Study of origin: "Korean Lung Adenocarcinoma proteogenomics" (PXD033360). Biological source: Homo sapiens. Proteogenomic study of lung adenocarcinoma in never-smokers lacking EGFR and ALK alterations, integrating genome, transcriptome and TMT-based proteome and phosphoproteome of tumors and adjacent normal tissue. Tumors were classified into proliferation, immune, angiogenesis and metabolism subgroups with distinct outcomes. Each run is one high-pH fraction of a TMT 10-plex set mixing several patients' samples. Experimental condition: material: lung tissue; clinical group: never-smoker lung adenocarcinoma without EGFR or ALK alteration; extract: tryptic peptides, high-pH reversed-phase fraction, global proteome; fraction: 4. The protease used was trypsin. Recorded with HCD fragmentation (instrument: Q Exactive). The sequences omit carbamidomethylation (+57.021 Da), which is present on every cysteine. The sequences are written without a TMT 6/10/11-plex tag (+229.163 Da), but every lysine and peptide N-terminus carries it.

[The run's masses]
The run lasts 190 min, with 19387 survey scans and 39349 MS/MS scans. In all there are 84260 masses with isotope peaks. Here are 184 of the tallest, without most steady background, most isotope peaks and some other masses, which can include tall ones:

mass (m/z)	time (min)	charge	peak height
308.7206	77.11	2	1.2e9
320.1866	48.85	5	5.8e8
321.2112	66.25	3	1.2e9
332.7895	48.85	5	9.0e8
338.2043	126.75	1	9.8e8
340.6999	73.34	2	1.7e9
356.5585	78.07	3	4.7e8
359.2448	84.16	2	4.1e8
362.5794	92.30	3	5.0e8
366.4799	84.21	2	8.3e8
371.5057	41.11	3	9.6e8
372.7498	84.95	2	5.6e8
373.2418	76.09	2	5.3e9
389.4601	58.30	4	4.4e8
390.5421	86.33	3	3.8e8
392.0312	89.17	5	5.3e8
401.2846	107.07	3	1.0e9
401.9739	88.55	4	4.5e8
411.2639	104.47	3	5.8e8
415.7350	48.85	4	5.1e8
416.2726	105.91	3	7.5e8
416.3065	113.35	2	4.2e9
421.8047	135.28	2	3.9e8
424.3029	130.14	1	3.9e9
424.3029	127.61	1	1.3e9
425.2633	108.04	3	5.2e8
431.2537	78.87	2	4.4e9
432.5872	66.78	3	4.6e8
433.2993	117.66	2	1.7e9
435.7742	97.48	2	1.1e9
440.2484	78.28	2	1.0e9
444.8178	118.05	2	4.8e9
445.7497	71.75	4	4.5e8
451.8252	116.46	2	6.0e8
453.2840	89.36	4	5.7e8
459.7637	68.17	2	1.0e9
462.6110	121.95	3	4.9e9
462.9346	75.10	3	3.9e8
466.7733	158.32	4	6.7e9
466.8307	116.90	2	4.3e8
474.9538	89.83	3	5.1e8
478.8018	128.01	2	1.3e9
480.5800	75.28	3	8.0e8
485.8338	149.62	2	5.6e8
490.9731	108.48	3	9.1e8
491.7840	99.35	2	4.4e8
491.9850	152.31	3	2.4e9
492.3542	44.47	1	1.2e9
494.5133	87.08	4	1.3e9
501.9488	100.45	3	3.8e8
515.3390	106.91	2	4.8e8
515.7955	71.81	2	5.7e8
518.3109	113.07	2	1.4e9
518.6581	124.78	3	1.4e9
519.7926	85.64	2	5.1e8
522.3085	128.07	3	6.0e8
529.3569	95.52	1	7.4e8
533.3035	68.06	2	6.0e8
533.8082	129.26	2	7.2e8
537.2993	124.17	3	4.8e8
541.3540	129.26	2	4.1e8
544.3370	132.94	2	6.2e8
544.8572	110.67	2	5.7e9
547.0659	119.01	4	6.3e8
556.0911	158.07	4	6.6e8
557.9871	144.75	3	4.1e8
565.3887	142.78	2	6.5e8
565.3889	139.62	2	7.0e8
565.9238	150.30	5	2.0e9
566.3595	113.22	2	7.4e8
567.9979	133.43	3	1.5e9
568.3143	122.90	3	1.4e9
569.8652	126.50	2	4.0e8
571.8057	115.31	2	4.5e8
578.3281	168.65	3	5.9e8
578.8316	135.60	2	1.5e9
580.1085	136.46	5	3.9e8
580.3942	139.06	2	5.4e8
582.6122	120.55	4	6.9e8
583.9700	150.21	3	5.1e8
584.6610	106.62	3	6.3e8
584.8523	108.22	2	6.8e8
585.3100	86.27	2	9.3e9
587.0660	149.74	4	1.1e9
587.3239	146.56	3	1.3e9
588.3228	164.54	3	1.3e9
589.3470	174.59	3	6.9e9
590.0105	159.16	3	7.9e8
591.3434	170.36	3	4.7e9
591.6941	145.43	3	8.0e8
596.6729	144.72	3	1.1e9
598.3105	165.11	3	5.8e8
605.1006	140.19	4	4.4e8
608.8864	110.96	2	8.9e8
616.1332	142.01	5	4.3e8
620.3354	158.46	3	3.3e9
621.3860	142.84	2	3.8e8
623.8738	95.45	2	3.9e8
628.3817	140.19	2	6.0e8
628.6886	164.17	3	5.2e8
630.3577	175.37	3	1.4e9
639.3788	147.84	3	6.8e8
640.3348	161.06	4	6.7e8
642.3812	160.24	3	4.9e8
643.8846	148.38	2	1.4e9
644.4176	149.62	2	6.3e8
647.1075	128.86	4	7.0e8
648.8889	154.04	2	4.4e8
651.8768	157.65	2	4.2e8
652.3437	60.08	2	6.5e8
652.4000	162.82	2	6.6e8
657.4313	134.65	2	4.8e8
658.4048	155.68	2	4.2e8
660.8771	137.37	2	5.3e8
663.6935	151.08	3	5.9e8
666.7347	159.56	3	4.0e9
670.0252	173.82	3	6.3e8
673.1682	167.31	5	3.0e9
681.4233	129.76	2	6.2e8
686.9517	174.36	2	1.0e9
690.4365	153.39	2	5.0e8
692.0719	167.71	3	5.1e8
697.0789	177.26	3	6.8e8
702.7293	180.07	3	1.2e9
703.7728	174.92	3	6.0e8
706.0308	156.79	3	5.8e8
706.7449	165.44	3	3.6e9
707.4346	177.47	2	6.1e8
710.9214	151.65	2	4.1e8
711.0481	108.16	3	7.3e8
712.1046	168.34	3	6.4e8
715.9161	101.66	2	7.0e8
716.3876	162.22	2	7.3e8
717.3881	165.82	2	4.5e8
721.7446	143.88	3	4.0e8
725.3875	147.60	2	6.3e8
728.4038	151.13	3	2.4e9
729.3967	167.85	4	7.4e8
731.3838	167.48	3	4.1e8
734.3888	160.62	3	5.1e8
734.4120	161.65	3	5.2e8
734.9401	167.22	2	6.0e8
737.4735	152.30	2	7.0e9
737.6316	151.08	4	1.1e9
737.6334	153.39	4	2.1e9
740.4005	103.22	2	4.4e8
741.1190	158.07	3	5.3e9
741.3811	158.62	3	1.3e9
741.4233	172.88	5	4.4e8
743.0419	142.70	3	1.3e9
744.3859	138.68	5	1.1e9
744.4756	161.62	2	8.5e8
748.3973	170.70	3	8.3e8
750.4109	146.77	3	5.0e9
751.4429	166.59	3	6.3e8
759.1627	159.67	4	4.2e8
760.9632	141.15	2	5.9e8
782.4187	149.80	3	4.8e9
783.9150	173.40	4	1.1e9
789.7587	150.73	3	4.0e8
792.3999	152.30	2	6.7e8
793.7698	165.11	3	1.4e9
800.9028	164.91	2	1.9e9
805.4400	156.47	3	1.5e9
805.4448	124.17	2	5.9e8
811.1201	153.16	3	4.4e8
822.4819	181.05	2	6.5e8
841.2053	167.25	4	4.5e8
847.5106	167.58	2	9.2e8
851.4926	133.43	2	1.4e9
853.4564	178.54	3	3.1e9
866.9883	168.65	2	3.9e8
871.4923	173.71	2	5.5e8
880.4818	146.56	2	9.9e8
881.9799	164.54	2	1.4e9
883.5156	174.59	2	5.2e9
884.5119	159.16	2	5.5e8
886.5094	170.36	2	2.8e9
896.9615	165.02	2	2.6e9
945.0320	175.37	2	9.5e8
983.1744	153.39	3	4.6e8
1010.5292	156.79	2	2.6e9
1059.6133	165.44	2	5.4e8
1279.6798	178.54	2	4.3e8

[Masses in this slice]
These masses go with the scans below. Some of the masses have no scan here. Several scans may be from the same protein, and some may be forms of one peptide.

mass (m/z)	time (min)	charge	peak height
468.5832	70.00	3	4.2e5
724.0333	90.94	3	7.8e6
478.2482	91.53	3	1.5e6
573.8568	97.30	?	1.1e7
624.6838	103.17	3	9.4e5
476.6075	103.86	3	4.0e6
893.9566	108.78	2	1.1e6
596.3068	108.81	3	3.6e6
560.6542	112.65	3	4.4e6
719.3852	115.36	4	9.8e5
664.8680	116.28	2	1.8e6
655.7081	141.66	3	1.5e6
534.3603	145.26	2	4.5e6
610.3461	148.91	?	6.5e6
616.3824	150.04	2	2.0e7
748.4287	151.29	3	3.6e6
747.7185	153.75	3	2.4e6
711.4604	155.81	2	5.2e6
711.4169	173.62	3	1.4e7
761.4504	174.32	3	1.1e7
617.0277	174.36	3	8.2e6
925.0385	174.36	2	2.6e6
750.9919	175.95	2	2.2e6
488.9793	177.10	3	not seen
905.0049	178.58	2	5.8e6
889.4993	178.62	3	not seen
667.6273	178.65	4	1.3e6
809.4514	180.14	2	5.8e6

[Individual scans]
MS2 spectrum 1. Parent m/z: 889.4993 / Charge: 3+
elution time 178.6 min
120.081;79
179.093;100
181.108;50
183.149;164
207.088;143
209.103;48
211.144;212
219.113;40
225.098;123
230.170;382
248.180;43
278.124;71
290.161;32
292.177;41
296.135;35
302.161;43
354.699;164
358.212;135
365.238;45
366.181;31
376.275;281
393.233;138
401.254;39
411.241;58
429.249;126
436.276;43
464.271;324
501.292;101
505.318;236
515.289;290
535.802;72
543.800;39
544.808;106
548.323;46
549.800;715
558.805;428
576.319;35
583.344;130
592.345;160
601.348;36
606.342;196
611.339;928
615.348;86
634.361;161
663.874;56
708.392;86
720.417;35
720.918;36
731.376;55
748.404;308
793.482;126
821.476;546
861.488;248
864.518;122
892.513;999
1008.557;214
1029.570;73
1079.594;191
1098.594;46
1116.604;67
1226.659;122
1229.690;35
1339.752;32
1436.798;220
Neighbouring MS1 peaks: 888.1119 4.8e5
Best match: YAFPLAHSLPLFAFLNEEK as its M+1 isotope [99%]
Fragment assignments:
mz,ion
376.275,y1
505.318,y2
634.361,y3
748.404,y4
861.488,y5
1008.557,y6
1079.594,y7
1226.659,y8
1339.752,y9
1436.798,y10
393.233,b1
464.271,b2
611.339,b3
708.392,b4
821.476,b5
892.513,b6
1029.570,b7
515.289,b7++
1116.604,b8
558.805,b8++
1229.690,b9
615.348,b9++
663.874,b10++
720.417,b11++
731.376,y4-NH3
1098.594,b8-H2O
549.800,b8-H2O++
606.342,b9-H2O++
365.238,a1
436.276,a2
583.344,a3
793.482,a5
864.518,a6
181.108,internal AH-CO
183.149,internal PL-CO
207.088,internal HS-H2O
209.103,internal AH
211.144,internal PL
219.113,internal AF
225.098,internal HS
278.124,internal AHS-H2O
296.135,internal AHS
358.212,internal FPL
366.181,internal FAF
429.249,internal AFPL
576.319,internal PLFAF
120.081,immonium F
230.170,whole tag
720.918,b11++ iso1

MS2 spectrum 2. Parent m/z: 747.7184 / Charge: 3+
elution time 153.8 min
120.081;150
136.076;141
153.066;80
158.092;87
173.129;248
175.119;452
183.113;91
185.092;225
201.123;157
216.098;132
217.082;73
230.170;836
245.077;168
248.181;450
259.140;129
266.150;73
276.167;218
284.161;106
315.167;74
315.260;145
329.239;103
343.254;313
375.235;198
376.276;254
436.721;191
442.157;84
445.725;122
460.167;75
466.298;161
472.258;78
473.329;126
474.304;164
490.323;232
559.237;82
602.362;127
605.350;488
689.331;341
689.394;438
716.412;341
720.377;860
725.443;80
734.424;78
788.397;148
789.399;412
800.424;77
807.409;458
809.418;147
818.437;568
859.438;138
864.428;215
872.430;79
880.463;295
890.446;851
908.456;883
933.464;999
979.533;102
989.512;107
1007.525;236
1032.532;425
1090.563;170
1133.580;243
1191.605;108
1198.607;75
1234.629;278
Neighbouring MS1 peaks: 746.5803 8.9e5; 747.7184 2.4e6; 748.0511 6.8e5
Best match: LFDDSTVTTVDESQVVTR [99%]
Fragment assignments:
mz,ion
175.119,y1
276.167,y2
375.235,y3
474.304,y4
602.362,y5
689.394,y6
818.437,y7
933.464,y8
1032.532,y9
1133.580,y10
1234.629,y11
343.254,b1
490.323,b2
605.350,b3
720.377,b4
807.409,b5
908.456,b6
1007.525,b7
158.092,y1-NH3
259.140,y2-NH3
800.424,y7-H2O
789.399,b5-H2O
890.446,b6-H2O
989.512,b7-H2O
1090.563,b8-H2O
1191.605,b9-H2O
315.260,a1
880.463,a6
979.533,a7
173.129,internal TV-CO
183.113,internal TV-H2O
201.123,internal TV
216.098,internal SQ
217.082,internal ES
245.077,internal DE
315.167,internal SQV
460.167,internal DESQ
120.081,immonium F
230.170,whole tag

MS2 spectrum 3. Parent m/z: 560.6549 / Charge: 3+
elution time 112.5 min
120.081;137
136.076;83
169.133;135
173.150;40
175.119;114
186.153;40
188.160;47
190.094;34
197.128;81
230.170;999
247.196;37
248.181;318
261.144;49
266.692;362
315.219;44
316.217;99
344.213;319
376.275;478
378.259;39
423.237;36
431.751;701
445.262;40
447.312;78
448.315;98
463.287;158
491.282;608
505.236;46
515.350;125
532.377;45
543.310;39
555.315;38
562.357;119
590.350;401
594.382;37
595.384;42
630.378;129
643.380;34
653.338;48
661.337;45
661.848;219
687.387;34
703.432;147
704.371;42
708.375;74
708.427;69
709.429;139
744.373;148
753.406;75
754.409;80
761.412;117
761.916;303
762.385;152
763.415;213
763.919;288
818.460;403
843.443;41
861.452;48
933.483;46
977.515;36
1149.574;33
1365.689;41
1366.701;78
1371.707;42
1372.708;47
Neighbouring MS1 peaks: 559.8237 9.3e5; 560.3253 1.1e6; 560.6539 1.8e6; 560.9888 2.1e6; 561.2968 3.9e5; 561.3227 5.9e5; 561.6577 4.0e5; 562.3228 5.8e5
Best match: NFVLDNTDRK [99%]
Fragment assignments:
mz,ion
376.275,y1
532.377,y2
266.692,y2++
431.751,y5++
977.515,y6
344.213,b1
491.282,b2
590.350,b3
703.432,b4
818.460,b5
515.350,y2-NH3
630.378,y3-NH3
423.237,y5-NH3++
316.217,a1
463.287,a2
562.357,a3
120.081,immonium F
230.170,whole tag

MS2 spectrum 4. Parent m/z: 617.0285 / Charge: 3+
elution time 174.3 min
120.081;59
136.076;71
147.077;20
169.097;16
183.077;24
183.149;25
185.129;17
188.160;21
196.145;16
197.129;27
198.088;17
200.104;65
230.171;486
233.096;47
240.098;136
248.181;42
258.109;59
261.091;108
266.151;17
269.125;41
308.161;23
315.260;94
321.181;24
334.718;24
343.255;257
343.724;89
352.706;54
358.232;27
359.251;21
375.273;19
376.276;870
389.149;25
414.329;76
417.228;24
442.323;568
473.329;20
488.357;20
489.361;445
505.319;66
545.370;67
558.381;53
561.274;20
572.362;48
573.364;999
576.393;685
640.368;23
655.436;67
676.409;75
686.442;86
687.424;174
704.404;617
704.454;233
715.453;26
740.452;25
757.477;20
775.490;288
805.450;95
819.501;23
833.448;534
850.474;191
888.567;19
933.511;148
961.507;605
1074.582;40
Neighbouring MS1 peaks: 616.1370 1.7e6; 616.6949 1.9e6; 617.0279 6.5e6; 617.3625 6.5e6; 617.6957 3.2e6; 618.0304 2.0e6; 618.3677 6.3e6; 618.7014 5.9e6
Best match: LVMMEQIAQSLK [99%]
Fragment assignments:
mz,ion
376.276,y1
489.361,y2
576.393,y3
704.454,y4
775.490,y5
888.567,y6
343.255,b1
442.323,b2
573.364,b3
704.404,b4
833.448,b5
961.507,b6
1074.582,b7
359.251,y1-NH3
558.381,y3-H2O
686.442,y4-H2O
687.424,y4-NH3
343.724,y4-H2O++
757.477,y5-H2O
315.260,a1
414.329,a2
545.370,a3
676.409,a4
805.450,a5
933.511,a6
185.129,internal IA
200.104,internal AQ
233.096,internal ME-CO
240.098,internal EQ-H2O
258.109,internal EQ
261.091,internal ME
389.149,internal MEQ
230.171,whole tag

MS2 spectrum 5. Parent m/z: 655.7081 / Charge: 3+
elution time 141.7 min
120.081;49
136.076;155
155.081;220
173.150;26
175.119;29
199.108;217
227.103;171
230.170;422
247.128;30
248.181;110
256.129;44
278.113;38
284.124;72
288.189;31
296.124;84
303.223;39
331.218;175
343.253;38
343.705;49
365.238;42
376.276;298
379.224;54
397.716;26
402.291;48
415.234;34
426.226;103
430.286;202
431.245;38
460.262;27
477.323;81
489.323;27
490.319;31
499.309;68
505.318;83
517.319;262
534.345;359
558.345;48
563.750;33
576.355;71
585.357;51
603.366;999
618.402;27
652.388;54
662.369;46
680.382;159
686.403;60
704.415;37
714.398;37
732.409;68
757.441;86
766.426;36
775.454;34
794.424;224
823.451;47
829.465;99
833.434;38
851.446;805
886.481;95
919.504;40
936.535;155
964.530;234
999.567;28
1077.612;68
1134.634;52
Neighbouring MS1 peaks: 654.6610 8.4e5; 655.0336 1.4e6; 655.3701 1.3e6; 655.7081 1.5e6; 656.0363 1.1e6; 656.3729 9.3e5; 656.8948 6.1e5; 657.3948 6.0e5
Best match: no peptide assigned
Some peaks fit a peptide that may have been co-isolated: ISQQALSAYAQAEK [z=3] - y1 376.276, b2 430.286, y2 505.318, b3 558.345, y3 576.355, b4 686.403, y4 704.415, b5 757.441, y5 775.454

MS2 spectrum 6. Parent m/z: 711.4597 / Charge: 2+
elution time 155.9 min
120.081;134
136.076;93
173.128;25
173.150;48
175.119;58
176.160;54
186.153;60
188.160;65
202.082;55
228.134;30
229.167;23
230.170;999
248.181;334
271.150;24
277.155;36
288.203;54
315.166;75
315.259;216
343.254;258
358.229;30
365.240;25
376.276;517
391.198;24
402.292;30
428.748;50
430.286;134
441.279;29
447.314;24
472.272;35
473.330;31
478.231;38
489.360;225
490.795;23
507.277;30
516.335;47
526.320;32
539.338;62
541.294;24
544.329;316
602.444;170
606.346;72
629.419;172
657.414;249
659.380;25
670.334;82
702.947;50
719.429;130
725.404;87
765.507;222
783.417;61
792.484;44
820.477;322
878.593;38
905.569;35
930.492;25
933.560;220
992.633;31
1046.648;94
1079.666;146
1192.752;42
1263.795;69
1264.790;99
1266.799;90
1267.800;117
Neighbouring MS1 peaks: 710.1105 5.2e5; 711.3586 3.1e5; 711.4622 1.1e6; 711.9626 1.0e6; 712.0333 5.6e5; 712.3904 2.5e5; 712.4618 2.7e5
Best match: ISNIYLIK [99%]
Fragment assignments:
mz,ion
376.276,y1
489.360,y2
602.444,y3
765.507,y4
878.593,y5
992.633,y6
1079.666,y7
343.254,b1
430.286,b2
544.329,b3
657.414,b4
820.477,b5
933.560,b6
1046.648,b7
526.320,b3-H2O
315.259,a1
402.292,a2
516.335,a3
629.419,a4
792.484,a5
905.569,a6
702.947,prec-NH3++
202.082,internal SN
228.134,internal NI
277.155,internal IY
315.166,internal SNI
391.198,internal NIY
478.231,internal SNIY
136.076,immonium Y
230.170,whole tag

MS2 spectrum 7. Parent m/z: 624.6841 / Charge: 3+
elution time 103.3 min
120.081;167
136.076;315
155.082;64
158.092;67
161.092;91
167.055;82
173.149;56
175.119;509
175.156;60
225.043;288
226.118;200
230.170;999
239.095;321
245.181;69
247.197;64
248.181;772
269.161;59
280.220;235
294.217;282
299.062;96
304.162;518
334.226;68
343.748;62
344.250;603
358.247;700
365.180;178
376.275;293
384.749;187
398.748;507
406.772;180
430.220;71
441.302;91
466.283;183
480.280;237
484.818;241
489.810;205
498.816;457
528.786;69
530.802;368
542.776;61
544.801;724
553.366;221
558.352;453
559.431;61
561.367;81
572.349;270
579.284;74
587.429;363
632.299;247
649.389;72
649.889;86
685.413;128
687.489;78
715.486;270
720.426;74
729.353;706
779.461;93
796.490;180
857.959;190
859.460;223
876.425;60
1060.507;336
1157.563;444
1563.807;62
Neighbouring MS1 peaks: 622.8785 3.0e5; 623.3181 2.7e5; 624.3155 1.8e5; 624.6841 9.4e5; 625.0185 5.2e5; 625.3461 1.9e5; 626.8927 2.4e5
Best match: KQPPSFPGAAEER [99%]
Fragment assignments:
mz,ion
175.119,y1
304.162,y2
632.299,y6
729.353,y7
365.180,y7++
876.425,y8
1060.507,y10
1157.563,y11
579.284,y11++
587.429,b1
294.217,b1++
715.486,b2
358.247,b2++
406.772,b3++
498.816,b5++
572.349,b6++
649.389,b8++
720.426,b10++
158.092,y1-NH3
489.810,b5-H2O++
559.431,a1
687.489,a2
155.082,internal PG
226.118,internal QP
120.081,immonium F
230.170,whole tag
649.889,b8++ iso1

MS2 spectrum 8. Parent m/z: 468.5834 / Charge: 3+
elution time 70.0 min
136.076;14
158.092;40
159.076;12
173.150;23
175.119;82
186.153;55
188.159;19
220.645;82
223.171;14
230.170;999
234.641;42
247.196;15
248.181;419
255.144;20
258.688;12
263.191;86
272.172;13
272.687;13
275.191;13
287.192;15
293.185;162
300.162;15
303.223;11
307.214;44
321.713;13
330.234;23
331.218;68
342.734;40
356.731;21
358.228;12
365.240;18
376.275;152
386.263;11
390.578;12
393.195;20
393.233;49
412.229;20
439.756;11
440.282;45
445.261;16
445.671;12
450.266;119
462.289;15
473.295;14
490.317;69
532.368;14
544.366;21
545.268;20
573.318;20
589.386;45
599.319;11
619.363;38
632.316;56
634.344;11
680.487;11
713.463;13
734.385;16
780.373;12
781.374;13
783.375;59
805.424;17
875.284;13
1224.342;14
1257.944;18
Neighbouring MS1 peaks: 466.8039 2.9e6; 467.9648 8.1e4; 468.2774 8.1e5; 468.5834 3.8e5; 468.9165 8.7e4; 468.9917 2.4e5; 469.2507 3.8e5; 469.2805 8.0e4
Best match: THMADENK [99%]
Fragment assignments:
mz,ion
376.275,y1
490.317,y2
619.363,y3
734.385,y4
805.424,y5
331.218,b1
234.641,b2++
599.319,b3
300.162,b3++
393.195,b5++
473.295,y2-NH3
450.266,b2-H2O
303.223,a1
440.282,a2
230.170,whole tag

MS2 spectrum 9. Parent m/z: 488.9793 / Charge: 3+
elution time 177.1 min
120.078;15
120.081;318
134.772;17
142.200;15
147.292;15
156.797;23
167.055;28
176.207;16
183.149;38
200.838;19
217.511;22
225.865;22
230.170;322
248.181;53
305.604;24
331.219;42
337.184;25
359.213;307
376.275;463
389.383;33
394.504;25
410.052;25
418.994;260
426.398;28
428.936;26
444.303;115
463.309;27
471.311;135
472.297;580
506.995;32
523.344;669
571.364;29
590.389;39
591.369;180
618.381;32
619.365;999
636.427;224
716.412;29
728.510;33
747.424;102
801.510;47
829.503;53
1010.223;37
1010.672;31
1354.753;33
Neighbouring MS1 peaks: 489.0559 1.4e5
Best match: ELFPLLFK [99%]
Fragment assignments:
mz,ion
376.275,y1
523.344,y2
636.427,y3
359.213,b1
472.297,b2
619.365,b3
716.412,b4
829.503,b5
331.219,a1
444.303,a2
591.369,a3
801.510,a5
120.081,immonium F
230.170,whole tag

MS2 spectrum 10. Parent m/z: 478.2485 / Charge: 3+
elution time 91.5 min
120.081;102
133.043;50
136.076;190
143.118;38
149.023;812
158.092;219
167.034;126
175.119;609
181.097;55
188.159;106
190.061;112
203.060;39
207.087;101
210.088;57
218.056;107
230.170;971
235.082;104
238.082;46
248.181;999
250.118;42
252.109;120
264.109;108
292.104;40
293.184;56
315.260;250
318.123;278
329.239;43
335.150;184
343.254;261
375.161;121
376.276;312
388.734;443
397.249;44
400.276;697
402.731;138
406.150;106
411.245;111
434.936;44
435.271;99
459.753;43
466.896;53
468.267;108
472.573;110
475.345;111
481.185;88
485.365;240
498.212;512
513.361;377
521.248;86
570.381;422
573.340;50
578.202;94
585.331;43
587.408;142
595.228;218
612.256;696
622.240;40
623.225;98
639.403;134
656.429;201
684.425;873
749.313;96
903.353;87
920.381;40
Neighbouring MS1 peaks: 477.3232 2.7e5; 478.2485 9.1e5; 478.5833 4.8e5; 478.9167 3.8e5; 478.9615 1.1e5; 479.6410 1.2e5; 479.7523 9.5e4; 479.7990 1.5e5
Best match: LGLGNHNYCR [99%]
Fragment assignments:
mz,ion
175.119,y1
335.150,y2
498.212,y3
612.256,y4
749.313,y5
375.161,y5++
920.381,y7
343.254,b1
400.276,b2
513.361,b3
570.381,b4
684.425,b5
411.245,b6++
468.267,b7++
158.092,y1-NH3
318.123,y2-NH3
481.185,y3-NH3
595.228,y4-NH3
903.353,y7-NH3
402.731,b6-NH3++
459.753,b7-NH3++
315.260,a1
485.365,a3
656.429,a5
472.573,prec-NH3+++
252.109,internal NH
133.043,immonium C(cam)
136.076,immonium Y
230.170,whole tag

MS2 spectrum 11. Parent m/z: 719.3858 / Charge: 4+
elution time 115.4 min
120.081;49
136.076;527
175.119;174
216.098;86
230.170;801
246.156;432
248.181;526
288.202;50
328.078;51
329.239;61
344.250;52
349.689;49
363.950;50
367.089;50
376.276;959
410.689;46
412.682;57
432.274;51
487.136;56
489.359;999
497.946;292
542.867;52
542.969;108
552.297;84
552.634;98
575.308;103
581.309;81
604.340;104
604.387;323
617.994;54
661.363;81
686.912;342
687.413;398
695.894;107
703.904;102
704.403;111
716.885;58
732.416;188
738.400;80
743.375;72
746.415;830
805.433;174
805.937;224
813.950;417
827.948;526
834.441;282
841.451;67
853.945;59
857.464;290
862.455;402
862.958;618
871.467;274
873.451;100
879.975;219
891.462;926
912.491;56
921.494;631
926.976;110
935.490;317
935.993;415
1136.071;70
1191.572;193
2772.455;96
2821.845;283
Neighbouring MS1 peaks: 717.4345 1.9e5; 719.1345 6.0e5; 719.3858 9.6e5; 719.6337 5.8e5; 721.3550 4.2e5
Best match: RGTSPRPPEGGLGYSQLGDDDLK as its M+1 isotope [99%]
Fragment assignments:
mz,ion
376.276,y1
489.359,y2
604.387,y3
834.441,y5
891.462,y6
604.340,b9++
661.363,b11++
746.415,b13++
497.946,b13+++
827.948,b14++
552.297,b14+++
871.467,b15++
581.309,b15+++
935.490,b16++
873.451,y6-H2O
862.455,b15-H2O++
926.976,b16-NH3++
216.098,internal SQ
136.076,immonium Y
230.170,whole tag
552.634,b14+++ iso1
862.958,b15-H2O++ iso1
935.993,b16++ iso1

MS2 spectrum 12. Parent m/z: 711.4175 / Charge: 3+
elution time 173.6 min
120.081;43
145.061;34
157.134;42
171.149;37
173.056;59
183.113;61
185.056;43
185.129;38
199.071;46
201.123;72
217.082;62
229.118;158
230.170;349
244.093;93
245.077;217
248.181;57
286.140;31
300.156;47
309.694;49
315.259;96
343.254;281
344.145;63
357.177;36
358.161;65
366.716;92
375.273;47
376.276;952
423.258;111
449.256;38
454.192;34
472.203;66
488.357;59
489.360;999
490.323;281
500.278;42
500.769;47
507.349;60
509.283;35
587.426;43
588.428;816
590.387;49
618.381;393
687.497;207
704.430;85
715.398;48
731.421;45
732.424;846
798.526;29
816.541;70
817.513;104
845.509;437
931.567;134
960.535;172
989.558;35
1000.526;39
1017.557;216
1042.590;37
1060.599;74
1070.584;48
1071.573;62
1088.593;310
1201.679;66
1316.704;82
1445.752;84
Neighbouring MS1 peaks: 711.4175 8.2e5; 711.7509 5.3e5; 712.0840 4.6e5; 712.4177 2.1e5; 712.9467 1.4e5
Best match: IFQNLDGALDEVVLK [99%]
Fragment assignments:
mz,ion
376.276,y1
489.360,y2
588.428,y3
687.497,y4
816.541,y5
931.567,y6
343.254,b1
490.323,b2
618.381,b3
732.424,b4
845.509,b5
960.535,b6
1017.557,b7
1088.593,b8
1201.679,b9
1316.704,b10
1445.752,b11
798.526,y5-H2O
715.398,b4-NH3
1000.526,b7-NH3
1070.584,b8-H2O
1071.573,b8-NH3
315.259,a1
590.387,a3
704.430,a4
817.513,a5
989.558,a7
1060.599,a8
145.061,internal DG-CO
157.134,internal AL-CO
173.056,internal DG
185.129,internal AL
201.123,internal LD-CO
217.082,internal DE-CO
229.118,internal LD
244.093,internal DGA
245.077,internal DE
286.140,internal LDG
300.156,internal ALD
344.145,internal DEV
357.177,internal LDGA
358.161,internal LDE
120.081,immonium F
230.170,whole tag

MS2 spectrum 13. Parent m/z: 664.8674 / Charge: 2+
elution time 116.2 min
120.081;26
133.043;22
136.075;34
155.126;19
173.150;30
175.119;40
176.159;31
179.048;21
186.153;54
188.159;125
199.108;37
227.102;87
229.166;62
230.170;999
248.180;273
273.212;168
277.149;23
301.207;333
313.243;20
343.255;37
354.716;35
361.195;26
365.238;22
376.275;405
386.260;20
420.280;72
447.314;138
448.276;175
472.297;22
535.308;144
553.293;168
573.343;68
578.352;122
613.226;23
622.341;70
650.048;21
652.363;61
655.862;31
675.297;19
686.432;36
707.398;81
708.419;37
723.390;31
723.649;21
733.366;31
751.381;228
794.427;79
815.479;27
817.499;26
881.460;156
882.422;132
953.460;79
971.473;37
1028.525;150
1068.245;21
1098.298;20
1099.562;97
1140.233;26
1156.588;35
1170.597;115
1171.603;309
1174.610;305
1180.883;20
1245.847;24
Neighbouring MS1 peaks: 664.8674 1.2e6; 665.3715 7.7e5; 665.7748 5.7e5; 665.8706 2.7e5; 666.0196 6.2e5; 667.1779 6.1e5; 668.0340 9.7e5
Best match: AFSSEMAK [99%]
Fragment assignments:
mz,ion
376.275,y1
447.314,y2
578.352,y3
707.398,y4
794.427,y5
881.460,y6
1028.525,y7
301.207,b1
448.276,b2
535.308,b3
622.341,b4
751.381,b5
882.422,b6
953.460,b7
733.366,b5-H2O
273.212,a1
420.280,a2
723.390,a5
655.862,prec-H2O++
120.081,immonium F
230.170,whole tag

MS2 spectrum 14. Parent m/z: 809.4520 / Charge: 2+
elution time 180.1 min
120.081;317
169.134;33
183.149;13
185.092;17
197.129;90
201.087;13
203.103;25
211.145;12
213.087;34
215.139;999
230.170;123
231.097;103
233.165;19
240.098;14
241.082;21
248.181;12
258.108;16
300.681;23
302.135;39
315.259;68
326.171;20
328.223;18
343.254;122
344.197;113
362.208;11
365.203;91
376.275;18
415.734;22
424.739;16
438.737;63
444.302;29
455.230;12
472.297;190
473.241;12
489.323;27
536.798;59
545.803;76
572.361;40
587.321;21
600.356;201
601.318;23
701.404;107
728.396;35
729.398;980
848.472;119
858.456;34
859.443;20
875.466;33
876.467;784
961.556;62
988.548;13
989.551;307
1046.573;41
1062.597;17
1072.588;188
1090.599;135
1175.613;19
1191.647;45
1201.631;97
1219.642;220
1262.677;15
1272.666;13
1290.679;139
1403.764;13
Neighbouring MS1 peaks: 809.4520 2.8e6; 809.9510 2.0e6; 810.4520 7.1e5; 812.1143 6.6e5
Best match: IEQEFLTEALPV [99%]
Fragment assignments:
mz,ion
215.139,y2
328.223,y3
343.254,b1
472.297,b2
600.356,b3
729.398,b4
876.467,b5
989.551,b6
1090.599,b7
1219.642,b8
1290.679,b9
1403.764,b10
197.129,y2-H2O
858.456,b5-H2O
859.443,b5-NH3
1072.588,b7-H2O
1201.631,b8-H2O
1272.666,b9-H2O
315.259,a1
444.302,a2
572.361,a3
701.404,a4
848.472,a5
961.556,a6
1062.597,a7
1191.647,a8
1262.677,a9
183.149,internal LP-CO
201.087,internal EA
203.103,internal TE-CO
211.145,internal LP
213.087,internal TE-H2O
231.097,internal TE
240.098,internal EQ-H2O
258.108,internal EQ
302.135,internal TEA
344.197,internal FLT-H2O
362.208,internal FLT
120.081,immonium F
230.170,whole tag

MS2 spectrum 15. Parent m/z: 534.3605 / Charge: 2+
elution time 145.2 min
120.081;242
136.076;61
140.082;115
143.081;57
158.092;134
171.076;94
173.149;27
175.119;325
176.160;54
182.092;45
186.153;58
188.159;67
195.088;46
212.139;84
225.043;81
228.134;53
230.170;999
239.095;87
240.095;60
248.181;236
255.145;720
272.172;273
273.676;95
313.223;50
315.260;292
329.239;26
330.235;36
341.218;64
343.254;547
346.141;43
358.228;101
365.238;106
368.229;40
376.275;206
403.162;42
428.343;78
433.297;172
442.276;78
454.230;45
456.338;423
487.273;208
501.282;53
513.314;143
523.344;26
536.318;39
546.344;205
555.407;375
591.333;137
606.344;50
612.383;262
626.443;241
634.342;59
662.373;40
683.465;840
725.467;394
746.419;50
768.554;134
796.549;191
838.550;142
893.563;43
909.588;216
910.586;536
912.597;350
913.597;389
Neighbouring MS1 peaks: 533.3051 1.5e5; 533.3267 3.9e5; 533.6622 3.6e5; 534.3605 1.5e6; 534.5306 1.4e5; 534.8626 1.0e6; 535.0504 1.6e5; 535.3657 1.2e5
Best match: LIVAGLPR [99%]
Fragment assignments:
mz,ion
175.119,y1
272.172,y2
442.276,y4
513.314,y5
612.383,y6
725.467,y7
343.254,b1
456.338,b2
555.407,b3
626.443,b4
683.465,b5
796.549,b6
158.092,y1-NH3
255.145,y2-NH3
368.229,y3-NH3
315.260,a1
428.343,a2
768.554,a6
228.134,internal VAG
341.218,internal IVAG
230.170,whole tag

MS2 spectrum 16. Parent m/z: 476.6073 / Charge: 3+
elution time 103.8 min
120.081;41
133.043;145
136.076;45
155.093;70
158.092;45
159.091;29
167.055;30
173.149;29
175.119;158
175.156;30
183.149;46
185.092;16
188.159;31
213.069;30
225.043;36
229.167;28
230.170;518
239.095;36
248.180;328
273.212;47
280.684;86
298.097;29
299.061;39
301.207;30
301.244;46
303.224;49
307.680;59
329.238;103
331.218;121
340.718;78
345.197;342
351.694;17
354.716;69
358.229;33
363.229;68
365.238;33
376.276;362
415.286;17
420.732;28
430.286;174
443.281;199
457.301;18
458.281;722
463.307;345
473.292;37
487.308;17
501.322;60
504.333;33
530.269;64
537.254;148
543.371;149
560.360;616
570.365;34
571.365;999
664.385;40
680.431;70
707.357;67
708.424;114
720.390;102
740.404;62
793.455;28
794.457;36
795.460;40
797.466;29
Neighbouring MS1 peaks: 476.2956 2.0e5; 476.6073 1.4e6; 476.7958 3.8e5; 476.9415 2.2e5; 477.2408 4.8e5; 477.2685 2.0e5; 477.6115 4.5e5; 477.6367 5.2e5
Best match: DLLHCPSK [99%]
Fragment assignments:
mz,ion
376.276,y1
463.307,y2
560.360,y3
280.684,y3++
720.390,y4
345.197,b1
458.281,b2
571.365,b3
708.424,b4
354.716,b4++
351.694,y4-H2O++
430.286,a2
543.371,a3
680.431,a4
185.092,internal PS
298.097,internal HC
133.043,immonium C(cam)
230.170,whole tag

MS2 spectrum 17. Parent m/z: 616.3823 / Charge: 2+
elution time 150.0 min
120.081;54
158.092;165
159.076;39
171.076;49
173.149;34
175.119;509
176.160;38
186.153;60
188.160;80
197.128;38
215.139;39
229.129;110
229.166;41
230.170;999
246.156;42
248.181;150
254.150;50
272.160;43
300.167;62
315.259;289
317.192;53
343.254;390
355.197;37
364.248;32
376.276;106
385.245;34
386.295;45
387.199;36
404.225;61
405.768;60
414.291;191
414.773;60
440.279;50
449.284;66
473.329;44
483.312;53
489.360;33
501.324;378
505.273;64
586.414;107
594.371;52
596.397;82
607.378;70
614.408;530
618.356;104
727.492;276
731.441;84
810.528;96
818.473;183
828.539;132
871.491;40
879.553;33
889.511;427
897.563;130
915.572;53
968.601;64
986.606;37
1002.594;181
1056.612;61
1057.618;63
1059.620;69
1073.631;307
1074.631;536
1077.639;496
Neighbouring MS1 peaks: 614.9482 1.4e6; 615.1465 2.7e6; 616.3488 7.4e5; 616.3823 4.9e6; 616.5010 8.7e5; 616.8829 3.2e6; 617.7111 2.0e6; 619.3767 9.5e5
Best match: LASILTSAAR [99%]
Fragment assignments:
mz,ion
175.119,y1
246.156,y2
317.192,y3
404.225,y4
505.273,y5
618.356,y6
731.441,y7
818.473,y8
889.511,y9
343.254,b1
414.291,b2
501.324,b3
614.408,b4
727.492,b5
828.539,b6
915.572,b7
986.606,b8
158.092,y1-NH3
229.129,y2-NH3
300.167,y3-NH3
387.199,y4-NH3
871.491,y9-H2O
483.312,b3-H2O
596.397,b4-H2O
810.528,b6-H2O
897.563,b7-H2O
968.601,b8-H2O
315.259,a1
386.295,a2
473.329,a3
586.414,a4
607.378,prec-H2O++
159.076,internal AS
197.128,internal LT-H2O
215.139,internal LT
254.150,internal ASI-H2O
272.160,internal ASI
385.245,internal ASIL
230.170,whole tag

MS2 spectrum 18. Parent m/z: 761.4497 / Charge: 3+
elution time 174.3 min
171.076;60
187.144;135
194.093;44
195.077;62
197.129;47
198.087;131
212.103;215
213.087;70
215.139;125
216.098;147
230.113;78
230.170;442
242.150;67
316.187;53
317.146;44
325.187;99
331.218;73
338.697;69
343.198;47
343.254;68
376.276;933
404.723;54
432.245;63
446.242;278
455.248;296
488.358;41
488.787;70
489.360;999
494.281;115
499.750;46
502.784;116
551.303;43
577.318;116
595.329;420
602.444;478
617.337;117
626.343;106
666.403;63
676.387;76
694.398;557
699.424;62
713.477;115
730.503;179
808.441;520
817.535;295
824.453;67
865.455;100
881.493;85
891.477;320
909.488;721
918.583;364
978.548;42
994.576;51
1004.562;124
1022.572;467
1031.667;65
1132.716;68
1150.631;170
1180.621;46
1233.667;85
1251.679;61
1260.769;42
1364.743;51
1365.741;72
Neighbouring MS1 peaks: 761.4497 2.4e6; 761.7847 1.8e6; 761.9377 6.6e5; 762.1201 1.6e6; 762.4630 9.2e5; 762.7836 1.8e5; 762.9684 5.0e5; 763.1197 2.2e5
Best match: TYTVNTLQTLTSQLLK [99%]
Fragment assignments:
mz,ion
376.276,y1
489.360,y2
602.444,y3
730.503,y4
817.535,y5
918.583,y6
1031.667,y7
1132.716,y8
1260.769,y9
331.218,b1
494.281,b2
595.329,b3
694.398,b4
808.441,b5
909.488,b6
1022.572,b7
1150.631,b8
1251.679,b9
713.477,y4-NH3
577.318,b3-H2O
676.387,b4-H2O
891.477,b6-H2O
1004.562,b7-H2O
1233.667,b9-H2O
666.403,a4
881.493,a6
994.576,a7
187.144,internal TL-CO
197.129,internal TL-H2O
198.087,internal NT-H2O
212.103,internal QT-H2O
215.139,internal TL
216.098,internal NT
230.113,internal QT
242.150,internal LQ
316.187,internal TLT
317.146,internal TSQ
325.187,internal TLQ-H2O
343.198,internal TLQ
230.170,whole tag

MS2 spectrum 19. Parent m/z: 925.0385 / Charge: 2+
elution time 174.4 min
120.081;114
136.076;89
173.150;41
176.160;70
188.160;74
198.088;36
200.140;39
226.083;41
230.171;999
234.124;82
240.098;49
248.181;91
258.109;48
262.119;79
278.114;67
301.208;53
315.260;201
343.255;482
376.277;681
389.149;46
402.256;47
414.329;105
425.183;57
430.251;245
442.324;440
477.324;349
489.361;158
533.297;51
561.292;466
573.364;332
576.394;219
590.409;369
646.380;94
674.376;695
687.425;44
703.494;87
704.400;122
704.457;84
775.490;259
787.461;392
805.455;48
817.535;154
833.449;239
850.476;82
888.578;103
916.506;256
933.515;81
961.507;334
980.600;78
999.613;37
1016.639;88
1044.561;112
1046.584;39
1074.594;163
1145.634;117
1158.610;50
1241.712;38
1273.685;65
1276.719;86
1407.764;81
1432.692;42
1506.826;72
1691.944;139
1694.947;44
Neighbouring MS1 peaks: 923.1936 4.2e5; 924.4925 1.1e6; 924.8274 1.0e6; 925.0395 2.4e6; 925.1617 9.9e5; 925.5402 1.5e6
Same neutral mass as scan 4, at another charge and at about the same time. Shared peaks include that scan's b6, b7, y1, y2, y3, y4, y5 and y6.
Best match: LVMMEQIAQSLK [99%]
Fragment assignments:
mz,ion
376.277,y1
489.361,y2
576.394,y3
704.457,y4
775.490,y5
888.578,y6
1016.639,y7
1276.719,y9
1407.764,y10
1506.826,y11
343.255,b1
442.324,b2
573.364,b3
704.400,b4
833.449,b5
961.507,b6
1074.594,b7
1145.634,b8
1273.685,b9
687.425,y4-NH3
999.613,y7-NH3
315.260,a1
414.329,a2
805.455,a5
933.515,a6
240.098,internal EQ-H2O
258.109,internal EQ
389.149,internal MEQ
230.171,whole tag

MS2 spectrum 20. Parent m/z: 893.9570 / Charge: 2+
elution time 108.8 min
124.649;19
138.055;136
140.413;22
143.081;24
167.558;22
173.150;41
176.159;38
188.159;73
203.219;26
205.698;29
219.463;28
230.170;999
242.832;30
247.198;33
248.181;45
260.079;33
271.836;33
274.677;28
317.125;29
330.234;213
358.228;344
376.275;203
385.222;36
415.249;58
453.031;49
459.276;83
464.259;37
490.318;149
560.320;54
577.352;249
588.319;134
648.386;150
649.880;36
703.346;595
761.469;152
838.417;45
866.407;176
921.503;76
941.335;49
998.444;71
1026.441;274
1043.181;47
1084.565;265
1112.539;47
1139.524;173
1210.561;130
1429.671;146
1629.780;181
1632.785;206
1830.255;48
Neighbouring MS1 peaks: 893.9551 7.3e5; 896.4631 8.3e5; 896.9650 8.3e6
Best match: QTEDYCLASNK [99%]
Fragment assignments:
mz,ion
376.275,y1
490.318,y2
577.352,y3
648.386,y4
761.469,y5
921.503,y6
1084.565,y7
1429.671,y10
358.228,b1
459.276,b2
588.319,b3
703.346,b4
866.407,b5
1026.441,b6
1139.524,b7
1210.561,b8
330.234,a1
560.320,a3
838.417,a5
998.444,a6
230.170,whole tag

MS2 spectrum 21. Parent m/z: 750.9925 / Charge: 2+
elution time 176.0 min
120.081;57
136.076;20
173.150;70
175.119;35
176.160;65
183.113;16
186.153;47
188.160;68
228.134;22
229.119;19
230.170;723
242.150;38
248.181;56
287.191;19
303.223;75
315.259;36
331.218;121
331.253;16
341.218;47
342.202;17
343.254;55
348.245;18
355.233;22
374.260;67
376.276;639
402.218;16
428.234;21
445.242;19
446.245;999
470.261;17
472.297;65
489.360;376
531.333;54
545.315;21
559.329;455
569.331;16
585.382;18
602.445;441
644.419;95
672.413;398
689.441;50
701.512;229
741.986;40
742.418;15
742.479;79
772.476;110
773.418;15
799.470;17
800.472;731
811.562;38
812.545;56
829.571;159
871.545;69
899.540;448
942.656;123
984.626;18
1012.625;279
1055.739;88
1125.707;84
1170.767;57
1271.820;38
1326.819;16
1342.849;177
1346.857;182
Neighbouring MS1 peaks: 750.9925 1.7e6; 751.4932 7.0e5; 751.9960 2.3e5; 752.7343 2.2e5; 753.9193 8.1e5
Best match: TDLLQVLLK [99%]
Fragment assignments:
mz,ion
376.276,y1
489.360,y2
602.445,y3
701.512,y4
829.571,y5
942.656,y6
1055.739,y7
1170.767,y8
331.218,b1
446.245,b2
559.329,b3
672.413,b4
800.472,b5
899.540,b6
1012.625,b7
1125.707,b8
812.545,y5-NH3
428.234,b2-H2O
303.223,a1
531.333,a3
644.419,a4
772.476,a5
871.545,a6
984.626,a7
741.986,prec-H2O++
742.479,prec-NH3++
228.134,internal QV
229.119,internal DL
242.150,internal LQ
341.218,internal LQV
342.202,internal DLL
355.233,internal LLQ
470.261,internal DLLQ
230.170,whole tag

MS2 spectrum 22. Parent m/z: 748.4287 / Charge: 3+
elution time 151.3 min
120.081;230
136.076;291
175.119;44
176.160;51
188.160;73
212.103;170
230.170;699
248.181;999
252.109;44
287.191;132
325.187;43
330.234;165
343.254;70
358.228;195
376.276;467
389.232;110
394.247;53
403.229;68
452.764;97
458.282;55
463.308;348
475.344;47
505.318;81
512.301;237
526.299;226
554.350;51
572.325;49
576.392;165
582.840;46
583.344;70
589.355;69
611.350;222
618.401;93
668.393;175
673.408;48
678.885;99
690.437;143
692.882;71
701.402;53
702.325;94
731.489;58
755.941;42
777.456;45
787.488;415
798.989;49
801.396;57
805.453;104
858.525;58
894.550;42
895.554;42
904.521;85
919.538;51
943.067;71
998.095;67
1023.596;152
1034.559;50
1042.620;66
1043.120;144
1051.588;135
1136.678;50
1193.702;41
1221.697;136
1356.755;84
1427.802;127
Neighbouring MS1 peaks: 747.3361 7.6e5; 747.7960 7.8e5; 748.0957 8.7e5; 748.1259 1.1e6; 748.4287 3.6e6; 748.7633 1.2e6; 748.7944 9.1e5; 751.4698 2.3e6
Best match: RFLGSGGFIGYAPNLSK as its M+1 isotope [99%]
Fragment assignments:
mz,ion
376.276,y1
463.308,y2
576.392,y3
690.437,y4
787.488,y5
394.247,y5++
858.525,y6
904.521,b7
452.764,b7++
1051.588,b8
526.299,b8++
582.840,b9++
1221.697,b10
611.350,b10++
692.882,b11++
673.408,y4-NH3
1034.559,b8-NH3
1023.596,a8
1193.702,a10
325.187,internal PNL
120.081,immonium F
136.076,immonium Y
230.170,whole tag
583.344,b9++ iso1

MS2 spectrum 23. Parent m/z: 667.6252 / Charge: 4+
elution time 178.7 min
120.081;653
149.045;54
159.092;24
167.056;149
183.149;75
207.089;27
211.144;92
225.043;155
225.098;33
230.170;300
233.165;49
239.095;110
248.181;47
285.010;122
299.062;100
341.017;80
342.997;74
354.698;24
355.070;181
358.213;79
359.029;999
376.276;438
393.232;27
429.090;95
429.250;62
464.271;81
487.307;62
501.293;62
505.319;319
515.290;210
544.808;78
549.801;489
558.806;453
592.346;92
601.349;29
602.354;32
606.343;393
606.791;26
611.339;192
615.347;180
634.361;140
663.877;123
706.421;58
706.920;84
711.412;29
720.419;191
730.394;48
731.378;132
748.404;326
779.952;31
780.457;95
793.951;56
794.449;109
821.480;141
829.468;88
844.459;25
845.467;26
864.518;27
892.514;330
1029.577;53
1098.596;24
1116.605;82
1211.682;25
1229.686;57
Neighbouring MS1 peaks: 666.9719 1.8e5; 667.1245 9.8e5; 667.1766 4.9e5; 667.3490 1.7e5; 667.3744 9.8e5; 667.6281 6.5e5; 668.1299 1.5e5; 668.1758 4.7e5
Best match: YAFPLAHSLPLFAFLNEEK as its M+2 isotope [99%]
Fragment assignments:
mz,ion
376.276,y1
505.319,y2
634.361,y3
748.404,y4
393.232,b1
464.271,b2
611.339,b3
821.480,b5
892.514,b6
1029.577,b7
515.290,b7++
1116.605,b8
558.806,b8++
1229.686,b9
615.347,b9++
663.877,b10++
720.419,b11++
793.951,b12++
829.468,b13++
487.307,y2-H2O
730.394,y4-H2O
731.378,y4-NH3
844.459,y5-NH3
1098.596,b8-H2O
549.801,b8-H2O++
1211.682,b9-H2O
606.343,b9-H2O++
711.412,b11-H2O++
864.518,a6
183.149,internal PL-CO
207.089,internal HS-H2O
211.144,internal PL
225.098,internal HS
358.213,internal FPL
429.250,internal AFPL
120.081,immonium F
230.170,whole tag
794.449,b12++ iso1
845.467,y5-NH3 iso1

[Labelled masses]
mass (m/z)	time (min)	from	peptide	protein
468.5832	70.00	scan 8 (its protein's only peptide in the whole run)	THMADENK	FNBP1L (rests on one peptide)
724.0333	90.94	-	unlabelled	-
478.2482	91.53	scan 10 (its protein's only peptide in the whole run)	LGLGNHNYCR	PLAT (rests on one peptide)
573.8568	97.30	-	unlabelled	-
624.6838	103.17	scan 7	KQPPSFPGAAEER	GTF3C1
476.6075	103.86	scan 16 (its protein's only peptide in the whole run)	DLLHCPSK	ATG5 (rests on one peptide)
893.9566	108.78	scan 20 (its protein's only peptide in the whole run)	QTEDYCLASNK	SPINT1 (rests on one peptide)
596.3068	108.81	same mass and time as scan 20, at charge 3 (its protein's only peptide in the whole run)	QTEDYCLASNK	SPINT1 (rests on one peptide)
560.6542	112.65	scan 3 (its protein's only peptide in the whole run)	NFVLDNTDRK	CMTR1 (rests on one peptide)
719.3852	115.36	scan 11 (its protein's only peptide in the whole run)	RGTSPRPPEGGLGYSQLGDDDLK as its M+1 isotope	CDK11A (or a close relative) (rests on one peptide)
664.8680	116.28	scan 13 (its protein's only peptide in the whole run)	AFSSEMAK	PARP9 (rests on one peptide)
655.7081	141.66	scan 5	unlabelled	-
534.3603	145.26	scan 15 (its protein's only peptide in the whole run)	LIVAGLPR	NEO1 (rests on one peptide)
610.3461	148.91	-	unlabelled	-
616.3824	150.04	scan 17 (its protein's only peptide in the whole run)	LASILTSAAR	COASY (rests on one peptide)
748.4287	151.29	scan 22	RFLGSGGFIGYAPNLSK as its M+1 isotope	PLOD1
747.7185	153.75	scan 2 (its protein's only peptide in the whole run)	LFDDSTVTTVDESQVVTR	USP19 (rests on one peptide)
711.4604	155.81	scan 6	ISNIYLIK	PLOD1
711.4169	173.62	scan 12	IFQNLDGALDEVVLK	PLOD1
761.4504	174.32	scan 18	TYTVNTLQTLTSQLLK	COG3
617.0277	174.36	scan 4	LVMMEQIAQSLK	COG3
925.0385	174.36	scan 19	LVMMEQIAQSLK	COG3
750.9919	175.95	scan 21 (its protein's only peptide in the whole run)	TDLLQVLLK	TTC12 (rests on one peptide)
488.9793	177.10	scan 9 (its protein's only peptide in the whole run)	ELFPLLFK	LRRC14 (rests on one peptide)
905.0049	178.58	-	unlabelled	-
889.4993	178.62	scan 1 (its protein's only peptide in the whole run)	YAFPLAHSLPLFAFLNEEK as its M+1 isotope	MTM1 (rests on one peptide)
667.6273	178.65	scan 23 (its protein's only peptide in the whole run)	YAFPLAHSLPLFAFLNEEK as its M+2 isotope	MTM1 (rests on one peptide)
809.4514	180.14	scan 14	IEQEFLTEALPV	RRM2B (or a close relative)

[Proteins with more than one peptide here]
- Scans 4, 18 and 19: 2 peptides of Conserved oligomeric Golgi complex subunit 3 (COG3, Q96JB2). These scans cover residues 265-280 and 492-503 of its 828 residues.
- Scans 6, 12 and 22: 3 peptides of Procollagen-lysine,2-oxoglutarate 5-dioxygenase 1 (PLOD1, Q02809). These scans cover residues 150-166, 206-220 and 451-458 of its 727 residues.